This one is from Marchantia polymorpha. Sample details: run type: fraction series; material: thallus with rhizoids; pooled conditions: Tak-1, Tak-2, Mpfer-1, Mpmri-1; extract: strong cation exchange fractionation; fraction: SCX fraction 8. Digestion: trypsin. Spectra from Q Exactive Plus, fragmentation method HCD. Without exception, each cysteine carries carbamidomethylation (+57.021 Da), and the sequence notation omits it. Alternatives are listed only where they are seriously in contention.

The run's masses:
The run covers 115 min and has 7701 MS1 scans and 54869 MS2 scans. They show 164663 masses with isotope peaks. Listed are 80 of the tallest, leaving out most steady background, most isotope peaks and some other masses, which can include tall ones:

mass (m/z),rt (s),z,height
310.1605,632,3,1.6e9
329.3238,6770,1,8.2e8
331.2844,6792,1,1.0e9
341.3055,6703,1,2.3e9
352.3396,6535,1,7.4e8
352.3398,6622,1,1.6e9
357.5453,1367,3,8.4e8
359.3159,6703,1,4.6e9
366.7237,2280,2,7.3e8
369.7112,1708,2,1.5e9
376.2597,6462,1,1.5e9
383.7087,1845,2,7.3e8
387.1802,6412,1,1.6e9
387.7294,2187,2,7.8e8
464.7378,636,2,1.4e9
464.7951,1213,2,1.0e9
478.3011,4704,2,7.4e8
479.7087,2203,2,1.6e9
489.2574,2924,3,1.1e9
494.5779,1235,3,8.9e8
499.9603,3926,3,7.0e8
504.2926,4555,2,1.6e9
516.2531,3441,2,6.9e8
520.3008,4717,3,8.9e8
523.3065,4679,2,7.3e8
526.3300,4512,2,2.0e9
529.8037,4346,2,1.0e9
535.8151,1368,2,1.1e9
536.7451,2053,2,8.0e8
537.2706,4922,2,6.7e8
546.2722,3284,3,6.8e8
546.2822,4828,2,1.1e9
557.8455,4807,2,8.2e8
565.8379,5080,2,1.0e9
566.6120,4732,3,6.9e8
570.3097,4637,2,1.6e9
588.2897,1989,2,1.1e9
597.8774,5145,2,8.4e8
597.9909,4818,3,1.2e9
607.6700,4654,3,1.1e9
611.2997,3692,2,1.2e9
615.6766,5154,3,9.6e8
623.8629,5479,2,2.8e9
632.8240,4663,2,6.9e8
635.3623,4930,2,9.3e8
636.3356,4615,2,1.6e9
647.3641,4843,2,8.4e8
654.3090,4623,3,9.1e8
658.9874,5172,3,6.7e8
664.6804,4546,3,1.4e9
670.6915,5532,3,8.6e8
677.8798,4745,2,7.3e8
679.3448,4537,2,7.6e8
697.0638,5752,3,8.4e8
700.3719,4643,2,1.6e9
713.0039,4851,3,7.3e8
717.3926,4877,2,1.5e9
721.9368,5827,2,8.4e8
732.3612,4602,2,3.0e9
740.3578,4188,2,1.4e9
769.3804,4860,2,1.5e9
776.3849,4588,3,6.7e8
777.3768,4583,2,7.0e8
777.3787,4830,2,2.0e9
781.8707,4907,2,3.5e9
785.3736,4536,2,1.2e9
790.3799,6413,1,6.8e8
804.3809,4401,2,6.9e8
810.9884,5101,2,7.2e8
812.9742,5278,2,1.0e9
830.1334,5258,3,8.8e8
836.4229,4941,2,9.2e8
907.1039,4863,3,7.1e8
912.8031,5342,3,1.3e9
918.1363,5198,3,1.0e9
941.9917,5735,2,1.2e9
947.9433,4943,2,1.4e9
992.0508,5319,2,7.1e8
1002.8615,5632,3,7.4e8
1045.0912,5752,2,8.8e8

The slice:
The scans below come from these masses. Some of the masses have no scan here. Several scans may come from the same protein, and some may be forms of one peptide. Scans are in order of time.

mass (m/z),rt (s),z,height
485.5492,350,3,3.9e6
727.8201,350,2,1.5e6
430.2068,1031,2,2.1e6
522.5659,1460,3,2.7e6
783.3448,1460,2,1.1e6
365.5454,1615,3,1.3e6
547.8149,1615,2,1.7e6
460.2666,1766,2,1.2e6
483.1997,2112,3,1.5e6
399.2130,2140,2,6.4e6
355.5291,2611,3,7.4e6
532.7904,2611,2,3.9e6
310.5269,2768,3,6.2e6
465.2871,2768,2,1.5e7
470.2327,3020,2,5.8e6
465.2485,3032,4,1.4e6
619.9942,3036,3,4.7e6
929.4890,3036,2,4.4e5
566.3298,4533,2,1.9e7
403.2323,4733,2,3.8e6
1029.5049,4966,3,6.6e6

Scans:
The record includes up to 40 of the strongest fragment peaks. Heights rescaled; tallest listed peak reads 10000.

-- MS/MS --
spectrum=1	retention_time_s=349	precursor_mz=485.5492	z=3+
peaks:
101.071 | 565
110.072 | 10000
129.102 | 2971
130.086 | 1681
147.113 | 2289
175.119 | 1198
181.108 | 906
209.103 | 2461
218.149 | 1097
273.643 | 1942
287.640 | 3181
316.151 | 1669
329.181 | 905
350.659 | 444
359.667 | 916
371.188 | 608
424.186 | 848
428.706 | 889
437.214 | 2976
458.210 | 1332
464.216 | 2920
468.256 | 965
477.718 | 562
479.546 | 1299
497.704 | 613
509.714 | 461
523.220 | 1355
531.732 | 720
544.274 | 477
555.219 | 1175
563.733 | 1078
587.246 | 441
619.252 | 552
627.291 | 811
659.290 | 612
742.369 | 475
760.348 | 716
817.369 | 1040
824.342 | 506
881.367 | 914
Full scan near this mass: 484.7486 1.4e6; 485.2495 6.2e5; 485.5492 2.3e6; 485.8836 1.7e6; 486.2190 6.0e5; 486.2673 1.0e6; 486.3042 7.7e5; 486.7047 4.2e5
Suggested sequence: HAIDHGSEM(ox)DQAK (very strong, 99%)
From: Enoyl-CoA hydratase (Mp_6g05140, A0AAF6BNQ1)
Explained peaks:
101.071	Q immonium
110.072	H immonium
129.102	y1-H2O
130.086	y1-NH3
147.113	y1
181.108	a2
209.103	b2
218.149	y2
287.640	b5 2+
316.151	b6 2+
329.181	y3-NH3
350.659	b7-H2O 2+
359.667	b7 2+
424.186	b8 2+
437.214	b4
464.216	parent-CH4SO 3+
477.718	y9-CH4SO 2+
479.546	parent-H2O 3+
497.704	b9 2+
509.714	y9 2+
544.274	y5-CH4SO
555.219	b10 2+
619.252	b11 2+
627.291	y12-CH4SO 2+
659.290	y12 2+
760.348	y7-CH4SO
817.369	y8-CH4SO
824.342	y7
881.367	y8

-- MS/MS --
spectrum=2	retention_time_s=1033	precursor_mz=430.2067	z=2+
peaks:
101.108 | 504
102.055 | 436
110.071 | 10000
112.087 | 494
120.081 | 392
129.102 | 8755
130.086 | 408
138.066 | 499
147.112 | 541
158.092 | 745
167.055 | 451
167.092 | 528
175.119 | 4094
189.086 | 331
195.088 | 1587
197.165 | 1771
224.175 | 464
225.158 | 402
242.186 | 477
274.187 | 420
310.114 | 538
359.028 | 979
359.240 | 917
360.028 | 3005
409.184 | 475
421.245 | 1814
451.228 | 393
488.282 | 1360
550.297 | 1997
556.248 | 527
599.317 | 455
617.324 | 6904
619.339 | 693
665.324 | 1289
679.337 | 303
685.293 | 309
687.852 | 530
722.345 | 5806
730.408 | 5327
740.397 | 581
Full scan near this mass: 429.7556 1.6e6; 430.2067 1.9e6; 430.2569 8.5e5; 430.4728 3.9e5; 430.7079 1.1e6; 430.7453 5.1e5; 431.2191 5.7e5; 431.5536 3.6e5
Suggested sequence: HGDVFER (very strong, 99%)
From: AMP-dependent synthetase/ligase domain-containing protein (AXG93_333s1060, A0A176VUG2)
Explained peaks:
102.055	E immonium
110.071	H immonium
112.087	R-NH3 immonium
120.081	F immonium
158.092	y1-NH3
167.092	a2
175.119	y1
195.088	b2
310.114	b3
409.184	b4
451.228	y3
550.297	y4
556.248	b5
665.324	y5
685.293	b6
722.345	y6
Looks chimeric with: KIEEALR, 2+, precursor 429.76. Ions: b2 242.186, y3 359.240, y4 488.282, y5 617.324, y6 730.408

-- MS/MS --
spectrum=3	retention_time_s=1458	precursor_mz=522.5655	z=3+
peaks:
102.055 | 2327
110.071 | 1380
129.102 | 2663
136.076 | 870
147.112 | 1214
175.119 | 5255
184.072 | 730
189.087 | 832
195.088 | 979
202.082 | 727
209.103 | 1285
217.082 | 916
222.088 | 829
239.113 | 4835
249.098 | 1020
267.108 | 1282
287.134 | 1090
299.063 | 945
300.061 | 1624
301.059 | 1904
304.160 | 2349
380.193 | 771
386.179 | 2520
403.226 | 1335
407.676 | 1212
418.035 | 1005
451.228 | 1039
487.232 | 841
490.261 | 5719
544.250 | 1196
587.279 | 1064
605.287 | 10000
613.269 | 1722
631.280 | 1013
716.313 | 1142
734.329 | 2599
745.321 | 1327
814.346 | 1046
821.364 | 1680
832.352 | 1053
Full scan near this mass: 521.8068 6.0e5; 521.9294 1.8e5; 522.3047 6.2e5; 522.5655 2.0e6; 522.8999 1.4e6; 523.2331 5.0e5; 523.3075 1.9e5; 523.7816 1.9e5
Suggested sequence: THFTGSNSEDSVER (very strong, 99%)
From: histidine kinase (Mp_4g11010, A0AAF6B8N5)
Explained peaks:
102.055	E immonium
110.071	H immonium
175.119	y1
184.072	internal SN-H2O
189.087	internal SE-CO
202.082	internal SN
217.082	internal SE
239.113	b2
287.134	y2-NH3
304.160	y2
386.179	b3
403.226	y3
407.676	b8-H2O 2+
487.232	b4
490.261	y4
544.250	b5
587.279	y5-H2O
605.287	y5
613.269	b6-H2O
631.280	b6
716.313	y6-H2O
734.329	y6
745.321	b7
814.346	b8-H2O
821.364	y7
832.352	b8

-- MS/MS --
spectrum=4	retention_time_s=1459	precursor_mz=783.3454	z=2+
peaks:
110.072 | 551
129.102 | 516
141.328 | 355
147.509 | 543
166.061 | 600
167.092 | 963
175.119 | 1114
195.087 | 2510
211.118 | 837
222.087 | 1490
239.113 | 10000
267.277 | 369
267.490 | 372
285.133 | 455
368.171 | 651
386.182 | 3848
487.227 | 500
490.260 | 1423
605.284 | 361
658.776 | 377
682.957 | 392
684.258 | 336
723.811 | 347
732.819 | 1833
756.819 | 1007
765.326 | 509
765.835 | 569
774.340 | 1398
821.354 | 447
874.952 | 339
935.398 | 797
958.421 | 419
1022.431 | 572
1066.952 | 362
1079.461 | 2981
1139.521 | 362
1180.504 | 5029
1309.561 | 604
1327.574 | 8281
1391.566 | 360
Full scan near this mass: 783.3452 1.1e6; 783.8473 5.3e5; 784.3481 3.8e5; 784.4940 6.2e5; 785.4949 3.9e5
Same neutral mass as scan 3, in a different charge state and at about the same time. The peaks in common include scan 3's b2, b3, b4, y1, y4, y5 and y7.
Suggested sequence: THFTGSNSEDSVER (very strong, 99%)
From: histidine kinase (Mp_4g11010, A0AAF6B8N5)
Explained peaks:
110.072	H immonium
175.119	y1
211.118	a2
239.113	b2
285.133	internal HF
368.171	b3-H2O
386.182	b3
487.227	b4
490.260	y4
605.284	y5
723.811	y13-H2O 2+
732.819	y13 2+
774.340	parent-H2O 2+
821.354	y7
935.398	y8
1022.431	y9
1079.461	y10
1180.504	y11
1309.561	y12-H2O
1327.574	y12
1391.566	b13

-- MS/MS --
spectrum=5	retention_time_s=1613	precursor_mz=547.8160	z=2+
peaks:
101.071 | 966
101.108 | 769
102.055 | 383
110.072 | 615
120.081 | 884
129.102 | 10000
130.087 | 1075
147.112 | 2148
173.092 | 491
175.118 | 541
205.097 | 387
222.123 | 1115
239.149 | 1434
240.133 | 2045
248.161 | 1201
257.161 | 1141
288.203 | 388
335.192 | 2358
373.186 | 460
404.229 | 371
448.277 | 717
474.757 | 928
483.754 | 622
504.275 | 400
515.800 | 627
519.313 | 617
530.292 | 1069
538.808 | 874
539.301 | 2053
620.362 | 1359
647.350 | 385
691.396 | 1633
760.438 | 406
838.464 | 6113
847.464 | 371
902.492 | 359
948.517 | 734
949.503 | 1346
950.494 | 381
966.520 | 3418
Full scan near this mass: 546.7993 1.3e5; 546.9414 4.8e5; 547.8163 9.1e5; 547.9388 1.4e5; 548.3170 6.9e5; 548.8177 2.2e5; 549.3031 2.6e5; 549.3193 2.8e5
Suggested sequence: KQFATAISTK (very strong, 99%)
From: AMP-dependent synthetase/ligase domain-containing protein (AXG93_333s1060, A0A176VUG2)
Explained peaks:
101.071	Q immonium
101.108	a1
120.081	F immonium
129.102	y1-H2O
130.087	y1-NH3
147.112	y1
173.092	internal AT
239.149	b2-H2O
240.133	b2-NH3
248.161	y2
257.161	b2
335.192	y3
404.229	b3
448.277	y4
474.757	b9 2+
519.313	y5
538.808	parent-H2O 2+
539.301	parent-NH3 2+
620.362	y6
647.350	b6
691.396	y7
760.438	b7
838.464	y8
847.464	b8
948.517	b9
949.503	y9-NH3
966.520	y9

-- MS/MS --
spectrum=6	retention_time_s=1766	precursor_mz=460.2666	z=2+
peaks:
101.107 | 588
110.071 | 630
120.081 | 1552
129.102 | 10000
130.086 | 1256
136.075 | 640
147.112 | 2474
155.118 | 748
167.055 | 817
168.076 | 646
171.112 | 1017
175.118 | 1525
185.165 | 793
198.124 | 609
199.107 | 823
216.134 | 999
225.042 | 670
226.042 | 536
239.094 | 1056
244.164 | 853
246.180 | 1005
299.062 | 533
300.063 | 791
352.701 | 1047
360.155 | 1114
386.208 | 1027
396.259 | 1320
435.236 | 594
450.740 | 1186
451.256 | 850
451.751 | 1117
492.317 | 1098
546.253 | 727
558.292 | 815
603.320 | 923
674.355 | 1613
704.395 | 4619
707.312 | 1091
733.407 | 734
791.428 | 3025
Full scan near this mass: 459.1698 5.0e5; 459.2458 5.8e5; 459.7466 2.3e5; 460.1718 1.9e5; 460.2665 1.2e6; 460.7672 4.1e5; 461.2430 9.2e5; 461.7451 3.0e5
Suggested sequence: KSPDFVVK (very strong, 99%)
From: Tubby C-terminal domain-containing protein (AXG93_3271s1140, A0A176VPG2)
Explained peaks:
101.107	a1
120.081	F immonium
129.102	y1-H2O
130.086	y1-NH3
147.112	y1
198.124	b2-H2O
199.107	b2-NH3
216.134	b2
246.180	y2
352.701	y6 2+
360.155	internal PDF
451.256	parent-H2O 2+
451.751	parent-NH3 2+
492.317	y4
558.292	internal PDFVV
674.355	b6
704.395	y6
791.428	y7

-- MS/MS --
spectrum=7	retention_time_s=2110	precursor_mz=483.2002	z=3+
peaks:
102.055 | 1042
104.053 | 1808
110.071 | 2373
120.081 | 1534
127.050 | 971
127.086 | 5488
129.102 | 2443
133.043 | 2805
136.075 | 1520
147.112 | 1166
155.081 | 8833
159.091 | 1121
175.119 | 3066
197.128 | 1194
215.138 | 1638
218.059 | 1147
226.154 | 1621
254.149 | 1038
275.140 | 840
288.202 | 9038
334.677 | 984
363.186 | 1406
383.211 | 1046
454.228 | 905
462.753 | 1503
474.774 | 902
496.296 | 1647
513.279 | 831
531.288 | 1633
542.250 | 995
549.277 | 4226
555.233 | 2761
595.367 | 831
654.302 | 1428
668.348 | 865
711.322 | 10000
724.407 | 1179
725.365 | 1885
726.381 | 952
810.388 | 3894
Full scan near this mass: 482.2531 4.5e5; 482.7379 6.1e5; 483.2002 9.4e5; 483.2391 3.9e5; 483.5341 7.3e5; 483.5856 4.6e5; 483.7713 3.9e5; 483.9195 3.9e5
Suggested sequence: CGM(ox)DGWGHQDIR (very strong, 99%)
From: AMP-dependent synthetase/ligase domain-containing protein (AXG93_333s1060, A0A176VUG2)
Explained peaks:
104.053	M immonium
110.071	H immonium
133.043	a1
159.091	W immonium
175.119	y1
218.059	b2
288.202	y2
334.677	y5 2+
363.186	y6 2+
513.279	y4-H2O
531.288	y4
542.250	y9 2+
668.348	y5
725.365	y6
Looks chimeric with: ELEVIHAR, 2+, precursor 483.77. Ions: y3 383.211, y4 496.296, y5 595.367, y6 724.407

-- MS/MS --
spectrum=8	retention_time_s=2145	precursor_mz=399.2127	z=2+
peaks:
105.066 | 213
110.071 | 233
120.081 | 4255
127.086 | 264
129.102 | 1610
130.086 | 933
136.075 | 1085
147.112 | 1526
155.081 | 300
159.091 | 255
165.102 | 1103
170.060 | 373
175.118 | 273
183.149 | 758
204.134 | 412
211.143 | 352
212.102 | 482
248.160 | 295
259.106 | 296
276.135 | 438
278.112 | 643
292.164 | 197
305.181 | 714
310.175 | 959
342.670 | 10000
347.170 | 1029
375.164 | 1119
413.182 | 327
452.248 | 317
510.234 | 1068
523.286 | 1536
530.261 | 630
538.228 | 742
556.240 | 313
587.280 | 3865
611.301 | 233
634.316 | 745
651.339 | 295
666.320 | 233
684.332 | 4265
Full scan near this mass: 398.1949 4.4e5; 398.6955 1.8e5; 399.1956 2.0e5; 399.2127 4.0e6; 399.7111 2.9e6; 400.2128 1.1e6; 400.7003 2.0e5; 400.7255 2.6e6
Suggested sequence: LPGGYYK (very strong, 99%)
From: AMP-dependent synthetase/ligase domain-containing protein (AXG93_333s1060, A0A176VUG2)
Explained peaks:
127.086	internal PG-CO
129.102	y1-H2O
130.086	y1-NH3
136.075	Y immonium
147.112	y1
155.081	internal PG
183.149	a2
211.143	b2
212.102	internal PGG
278.112	internal GGY
292.164	y2-H2O
310.175	y2
342.670	y6 2+
375.164	internal PGGY
530.261	y4
538.228	internal PGGYY
587.280	y5
684.332	y6

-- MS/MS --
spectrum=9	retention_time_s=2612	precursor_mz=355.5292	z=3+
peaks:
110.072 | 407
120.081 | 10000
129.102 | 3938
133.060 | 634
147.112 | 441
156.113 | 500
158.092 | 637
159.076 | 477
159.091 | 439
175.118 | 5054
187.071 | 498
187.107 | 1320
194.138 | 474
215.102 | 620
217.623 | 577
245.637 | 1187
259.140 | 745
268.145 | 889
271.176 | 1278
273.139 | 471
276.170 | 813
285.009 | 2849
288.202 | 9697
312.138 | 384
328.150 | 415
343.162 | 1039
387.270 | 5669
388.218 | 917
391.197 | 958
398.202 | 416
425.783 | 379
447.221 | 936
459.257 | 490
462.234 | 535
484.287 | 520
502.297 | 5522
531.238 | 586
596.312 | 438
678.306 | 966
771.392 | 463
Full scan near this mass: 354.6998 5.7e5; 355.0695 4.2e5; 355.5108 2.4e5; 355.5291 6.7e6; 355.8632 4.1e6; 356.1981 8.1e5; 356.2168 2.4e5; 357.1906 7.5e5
Suggested sequence: FKDATDVLR (very strong, 99%)
From: Tubby C-terminal domain-containing protein (AXG93_3271s1140, A0A176VPG2)
Explained peaks:
120.081	F immonium
158.092	y1-NH3
159.076	internal DA-CO
175.118	y1
187.071	internal DA
187.107	internal DV-CO
194.138	y3 2+
215.102	internal DV
259.140	b2-NH3
271.176	y2-NH3
273.139	b5-H2O 2+
276.170	b2
288.202	y2
387.270	y3
391.197	b3
459.257	y8 2+
462.234	b4
484.287	y4-H2O
502.297	y4
678.306	b6
771.392	y7-H2O

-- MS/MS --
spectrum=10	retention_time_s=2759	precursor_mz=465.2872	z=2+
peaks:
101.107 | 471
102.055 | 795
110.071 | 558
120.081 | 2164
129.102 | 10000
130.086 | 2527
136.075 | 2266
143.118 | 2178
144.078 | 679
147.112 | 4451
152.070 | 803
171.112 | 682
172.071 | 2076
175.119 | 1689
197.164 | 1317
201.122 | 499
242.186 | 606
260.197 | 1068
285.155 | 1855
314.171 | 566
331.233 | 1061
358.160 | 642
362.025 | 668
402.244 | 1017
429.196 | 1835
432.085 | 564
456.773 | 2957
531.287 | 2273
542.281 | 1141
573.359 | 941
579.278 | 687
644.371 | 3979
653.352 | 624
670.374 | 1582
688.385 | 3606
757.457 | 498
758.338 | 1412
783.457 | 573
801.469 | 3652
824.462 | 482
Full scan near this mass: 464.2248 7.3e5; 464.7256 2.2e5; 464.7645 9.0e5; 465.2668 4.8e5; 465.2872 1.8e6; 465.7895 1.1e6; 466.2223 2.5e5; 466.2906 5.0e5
Suggested sequence: KLDIEAIK (very strong, 99%)
From: Tubby C-terminal domain-containing protein (AXG93_3271s1140, A0A176VPG2)
Explained peaks:
101.107	a1
102.055	E immonium
129.102	y1-H2O
130.086	y1-NH3
147.112	y1
242.186	b2
260.197	y2
314.171	internal IEA
331.233	y3
358.160	internal DIE
429.196	internal DIEA
456.773	parent-NH3 2+
573.359	y5
653.352	b6-NH3
670.374	b6
688.385	y6
783.457	b7
801.469	y7
Looks chimeric with: NGLLEVQR, 2+, precursor 464.76. Ions: b2 172.071, y1 175.119, b3 285.155, y3 402.244, y4 531.287, y5 644.371, y6 757.457

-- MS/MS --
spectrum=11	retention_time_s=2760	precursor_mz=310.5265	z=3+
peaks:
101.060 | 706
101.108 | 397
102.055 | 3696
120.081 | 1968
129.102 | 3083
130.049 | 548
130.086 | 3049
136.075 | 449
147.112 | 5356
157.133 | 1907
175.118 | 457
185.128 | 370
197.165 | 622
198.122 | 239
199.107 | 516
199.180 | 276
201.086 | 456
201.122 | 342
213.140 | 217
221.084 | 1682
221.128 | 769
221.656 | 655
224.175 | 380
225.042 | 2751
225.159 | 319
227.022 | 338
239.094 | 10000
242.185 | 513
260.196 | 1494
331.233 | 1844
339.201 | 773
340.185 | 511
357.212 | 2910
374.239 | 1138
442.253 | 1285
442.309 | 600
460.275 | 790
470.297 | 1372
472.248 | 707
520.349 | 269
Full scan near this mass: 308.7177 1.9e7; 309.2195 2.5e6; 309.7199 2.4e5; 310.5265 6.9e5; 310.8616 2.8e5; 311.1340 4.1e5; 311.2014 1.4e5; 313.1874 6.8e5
Same neutral mass as scan 10, in a different charge state and at about the same time. The peaks in common include that scan's b2, y1, y2 and y3.
Suggested sequence: KLDIEAIK (very strong, 99%)
From: Tubby C-terminal domain-containing protein (AXG93_3271s1140, A0A176VPG2)
Explained peaks:
101.108	a1
102.055	E immonium
129.102	y1-H2O
130.086	y1-NH3
147.112	y1
224.175	b2-H2O
225.159	b2-NH3
242.185	b2
260.196	y2
331.233	y3
339.201	b3-H2O
340.185	b3-NH3
357.212	b3
460.275	y4
470.297	b4

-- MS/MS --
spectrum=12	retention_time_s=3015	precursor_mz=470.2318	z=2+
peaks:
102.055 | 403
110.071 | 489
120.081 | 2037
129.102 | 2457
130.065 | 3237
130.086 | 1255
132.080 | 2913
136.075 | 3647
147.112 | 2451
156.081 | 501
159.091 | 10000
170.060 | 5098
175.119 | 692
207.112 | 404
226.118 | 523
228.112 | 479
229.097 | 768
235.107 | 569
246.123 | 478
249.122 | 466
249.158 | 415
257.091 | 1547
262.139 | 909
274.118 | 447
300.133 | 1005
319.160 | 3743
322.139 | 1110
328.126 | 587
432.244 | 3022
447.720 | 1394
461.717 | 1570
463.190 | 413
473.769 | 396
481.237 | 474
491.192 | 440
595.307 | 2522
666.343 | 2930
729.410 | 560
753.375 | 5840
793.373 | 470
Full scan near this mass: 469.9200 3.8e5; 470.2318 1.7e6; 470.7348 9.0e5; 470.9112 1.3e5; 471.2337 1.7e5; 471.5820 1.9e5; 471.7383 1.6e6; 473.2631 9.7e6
Suggested sequence: WSAYLGDK (very strong, 99%)
From: Tubby C-terminal domain-containing protein (AXG93_3271s1140, A0A176VPG2)
Explained peaks:
129.102	y1-H2O
130.086	y1-NH3
136.075	Y immonium
147.112	y1
159.091	W immonium
207.112	internal AY-CO
235.107	internal AY
246.123	a2
262.139	y2
274.118	b2
319.160	y3
322.139	internal SAY
432.244	y4
461.717	parent-NH3 2+
595.307	y5
666.343	y6
753.375	y7

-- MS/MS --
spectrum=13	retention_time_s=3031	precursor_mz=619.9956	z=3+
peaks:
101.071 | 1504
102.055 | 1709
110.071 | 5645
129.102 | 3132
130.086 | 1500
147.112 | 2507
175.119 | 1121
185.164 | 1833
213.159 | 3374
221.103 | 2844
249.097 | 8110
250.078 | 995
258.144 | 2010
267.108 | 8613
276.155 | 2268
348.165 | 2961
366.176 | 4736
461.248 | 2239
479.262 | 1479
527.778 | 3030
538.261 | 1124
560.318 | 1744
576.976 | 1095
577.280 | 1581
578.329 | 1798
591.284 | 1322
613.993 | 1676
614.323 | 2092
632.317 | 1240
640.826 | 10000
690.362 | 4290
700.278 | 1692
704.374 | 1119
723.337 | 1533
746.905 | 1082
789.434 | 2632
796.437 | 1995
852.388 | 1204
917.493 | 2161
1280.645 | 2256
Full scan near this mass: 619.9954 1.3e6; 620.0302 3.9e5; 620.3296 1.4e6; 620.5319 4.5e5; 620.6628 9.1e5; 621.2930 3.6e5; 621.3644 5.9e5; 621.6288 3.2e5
Suggested sequence: EHVLVPEHQVLTAEEK (very strong, 99%)
From: RNA polymerase subunit H/Rpb5 C-terminal domain-containing protein (AXG93_392s1230, A0A176WRX7)
Explained peaks:
101.071	Q immonium
102.055	a1
110.071	H immonium
129.102	y1-H2O
130.086	y1-NH3
147.112	y1
185.164	internal VL-CO
213.159	internal VL
249.097	b2-H2O
258.144	y2-H2O
267.108	b2
276.155	y2
348.165	b3-H2O
366.176	b3
461.248	b4-H2O
479.262	b4
527.778	y9 2+
560.318	b5-H2O
576.976	y15 3+
577.280	y5
578.329	b5
591.284	internal PEHQV
613.993	parent-H2O 3+
614.323	parent-NH3 3+
632.317	y11-NH3 2+
640.826	y11 2+
690.362	y6
704.374	internal PEHQVL
746.905	y13 2+
789.434	y7
796.437	y14 2+
917.493	y8
1280.645	y11

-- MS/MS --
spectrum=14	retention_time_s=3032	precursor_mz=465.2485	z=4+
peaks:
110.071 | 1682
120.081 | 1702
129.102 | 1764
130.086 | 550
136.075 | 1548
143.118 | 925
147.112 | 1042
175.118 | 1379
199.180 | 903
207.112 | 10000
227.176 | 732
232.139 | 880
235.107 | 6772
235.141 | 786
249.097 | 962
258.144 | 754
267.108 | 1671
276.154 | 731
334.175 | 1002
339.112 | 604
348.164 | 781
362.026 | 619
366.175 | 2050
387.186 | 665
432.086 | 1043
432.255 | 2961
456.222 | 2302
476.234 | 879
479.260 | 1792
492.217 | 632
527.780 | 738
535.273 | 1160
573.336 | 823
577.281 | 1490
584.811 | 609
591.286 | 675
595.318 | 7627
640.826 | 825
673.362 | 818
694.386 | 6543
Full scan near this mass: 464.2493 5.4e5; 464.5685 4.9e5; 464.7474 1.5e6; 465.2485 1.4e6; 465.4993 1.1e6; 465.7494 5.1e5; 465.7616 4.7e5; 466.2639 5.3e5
Same neutral mass as scan 13, at another charge and at about the same time. Recurring here: that scan's b2, b3, b4, y1, y2, y5, y9 2+ and y11 2+.
Suggested sequence: EHVLVPEHQVLTAEEK (very strong, 99%)
From: RNA polymerase subunit H/Rpb5 C-terminal domain-containing protein (AXG93_392s1230, A0A176WRX7)
Explained peaks:
110.071	H immonium
129.102	y1-H2O
130.086	y1-NH3
147.112	y1
249.097	b2-H2O
258.144	y2-H2O
267.108	b2
276.154	y2
348.164	b3-H2O
366.175	b3
387.186	y3-H2O
476.234	y4
479.260	b4
492.217	internal PEHQ
527.780	y9 2+
535.273	b9 2+
577.281	y5
584.811	b10 2+
591.286	internal PEHQV
640.826	y11 2+
Looks chimeric with: SFVYSVAR, 2+, precursor 464.75. Ions: y1 175.118, b2 235.107, b3 334.175, y4 432.255, y5 595.318, y6 694.386

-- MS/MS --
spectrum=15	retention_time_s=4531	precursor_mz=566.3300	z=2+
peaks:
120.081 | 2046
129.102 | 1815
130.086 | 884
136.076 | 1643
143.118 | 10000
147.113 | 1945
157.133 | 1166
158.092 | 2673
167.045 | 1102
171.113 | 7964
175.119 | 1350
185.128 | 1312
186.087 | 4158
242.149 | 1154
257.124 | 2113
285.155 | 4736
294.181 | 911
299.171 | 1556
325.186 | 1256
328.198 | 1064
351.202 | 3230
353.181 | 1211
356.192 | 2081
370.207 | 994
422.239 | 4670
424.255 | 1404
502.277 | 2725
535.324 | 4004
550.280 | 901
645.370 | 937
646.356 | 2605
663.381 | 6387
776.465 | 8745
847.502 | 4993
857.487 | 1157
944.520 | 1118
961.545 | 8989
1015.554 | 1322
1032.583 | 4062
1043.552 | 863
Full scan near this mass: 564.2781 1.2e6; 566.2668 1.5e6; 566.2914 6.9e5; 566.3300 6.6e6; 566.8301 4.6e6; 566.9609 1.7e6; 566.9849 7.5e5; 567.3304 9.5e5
Suggested sequence: VANALQIAGFK (very strong, 99%)
From: AMP-dependent synthetase/ligase domain-containing protein (AXG93_333s1060, A0A176VUG2)
Explained peaks:
120.081	F immonium
129.102	y1-H2O
130.086	y1-NH3
143.118	a2
147.113	y1
157.133	internal AL-CO
158.092	internal AN-CO
171.113	b2
185.128	internal AL
186.087	internal AN
242.149	internal LQ
257.124	internal ANA
285.155	b3
294.181	y2
299.171	internal NAL
328.198	a4
351.202	y3
356.192	b4
370.207	internal ANAL
422.239	y4
424.255	y8 2+
535.324	y5
646.356	y6-NH3
663.381	y6
776.465	y7
847.502	y8
944.520	y9-NH3
961.545	y9
1015.554	y10-NH3
1032.583	y10

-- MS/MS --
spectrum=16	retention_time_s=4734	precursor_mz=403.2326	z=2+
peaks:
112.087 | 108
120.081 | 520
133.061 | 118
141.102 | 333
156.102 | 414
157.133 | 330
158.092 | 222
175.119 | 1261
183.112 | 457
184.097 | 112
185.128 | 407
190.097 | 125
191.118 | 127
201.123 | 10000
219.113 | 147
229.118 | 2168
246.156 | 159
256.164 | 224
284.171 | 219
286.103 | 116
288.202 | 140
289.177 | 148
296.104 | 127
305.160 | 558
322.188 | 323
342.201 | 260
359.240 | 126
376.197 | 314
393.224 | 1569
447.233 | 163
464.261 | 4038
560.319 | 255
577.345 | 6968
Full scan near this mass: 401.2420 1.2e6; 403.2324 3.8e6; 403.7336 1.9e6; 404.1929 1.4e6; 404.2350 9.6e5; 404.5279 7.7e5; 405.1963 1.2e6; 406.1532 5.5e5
Suggested sequence: LDAFLAR (weak, 40%); alternatively IDAFIAR (weak, 40%)
From: peroxidase (AXG93_2786s1040, A0A176W572)
Explained peaks, taking the likeliest candidate:
112.087	R-NH3 immonium
120.081	F immonium
157.133	internal LA-CO
158.092	y1-NH3
175.119	y1
185.128	internal LA
191.118	internal AF-CO
201.123	a2
219.113	internal AF
229.118	b2
246.156	y2
289.177	y5 2+
359.240	y3
577.345	y5

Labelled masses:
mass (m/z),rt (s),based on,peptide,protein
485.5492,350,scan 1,HAIDHGSEM(ox)DQAK,Enoyl-CoA hydratase (A0AAF6BNQ1)
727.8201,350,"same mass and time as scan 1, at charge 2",HAIDHGSEM(ox)DQAK,Enoyl-CoA hydratase (A0AAF6BNQ1)
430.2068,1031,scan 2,HGDVFER,AMP-dependent synthetase/ligase domain-containing protein (A0A176VUG2)
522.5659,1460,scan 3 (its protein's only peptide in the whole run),THFTGSNSEDSVER,histidine kinase (A0AAF6B8N5) (rests on one peptide)
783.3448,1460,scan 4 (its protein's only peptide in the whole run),THFTGSNSEDSVER,histidine kinase (A0AAF6B8N5) (rests on one peptide)
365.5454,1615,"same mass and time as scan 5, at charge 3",KQFATAISTK,AMP-dependent synthetase/ligase domain-containing protein (A0A176VUG2)
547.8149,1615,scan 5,KQFATAISTK,AMP-dependent synthetase/ligase domain-containing protein (A0A176VUG2)
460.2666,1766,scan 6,KSPDFVVK,Tubby C-terminal domain-containing protein (A0A176VPG2)
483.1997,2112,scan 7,CGM(ox)DGWGHQDIR,AMP-dependent synthetase/ligase domain-containing protein (A0A176VUG2)
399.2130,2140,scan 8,LPGGYYK,AMP-dependent synthetase/ligase domain-containing protein (A0A176VUG2)
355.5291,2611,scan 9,FKDATDVLR,Tubby C-terminal domain-containing protein (A0A176VPG2)
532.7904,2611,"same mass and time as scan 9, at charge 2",FKDATDVLR,Tubby C-terminal domain-containing protein (A0A176VPG2)
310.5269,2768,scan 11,KLDIEAIK,Tubby C-terminal domain-containing protein (A0A176VPG2)
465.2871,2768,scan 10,KLDIEAIK,Tubby C-terminal domain-containing protein (A0A176VPG2)
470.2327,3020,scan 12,WSAYLGDK,Tubby C-terminal domain-containing protein (A0A176VPG2)
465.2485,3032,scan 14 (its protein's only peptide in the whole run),EHVLVPEHQVLTAEEK,RNA polymerase subunit H/Rpb5 C-terminal domain-containing protein (A0A176WRX7) (rests on one peptide)
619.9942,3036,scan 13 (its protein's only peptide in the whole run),EHVLVPEHQVLTAEEK,RNA polymerase subunit H/Rpb5 C-terminal domain-containing protein (A0A176WRX7) (rests on one peptide)
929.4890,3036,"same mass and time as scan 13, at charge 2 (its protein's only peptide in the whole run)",EHVLVPEHQVLTAEEK,RNA polymerase subunit H/Rpb5 C-terminal domain-containing protein (A0A176WRX7) (rests on one peptide)
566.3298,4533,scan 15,VANALQIAGFK,AMP-dependent synthetase/ligase domain-containing protein (A0A176VUG2)
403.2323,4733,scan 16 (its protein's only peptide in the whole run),LDAFLAR (I or L uncertain),peroxidase (A0A176W572) (rests on one peptide)
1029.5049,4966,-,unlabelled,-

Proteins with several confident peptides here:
- Scans 2, 5, 7, 8 and 15: 5 peptides of AMP-dependent synthetase/ligase domain-containing protein (AXG93_333s1060, A0A176VUG2). These scans cover residues 224-234, 387-398, 597-610 and 679-688 of its 733 residues.
- Scans 6, 9, 10, 11 and 12: 4 peptides of Tubby C-terminal domain-containing protein (AXG93_3271s1140, A0A176VPG2). These scans cover residues 48-56, 95-102, 135-142 and 165-172 of its 220 residues.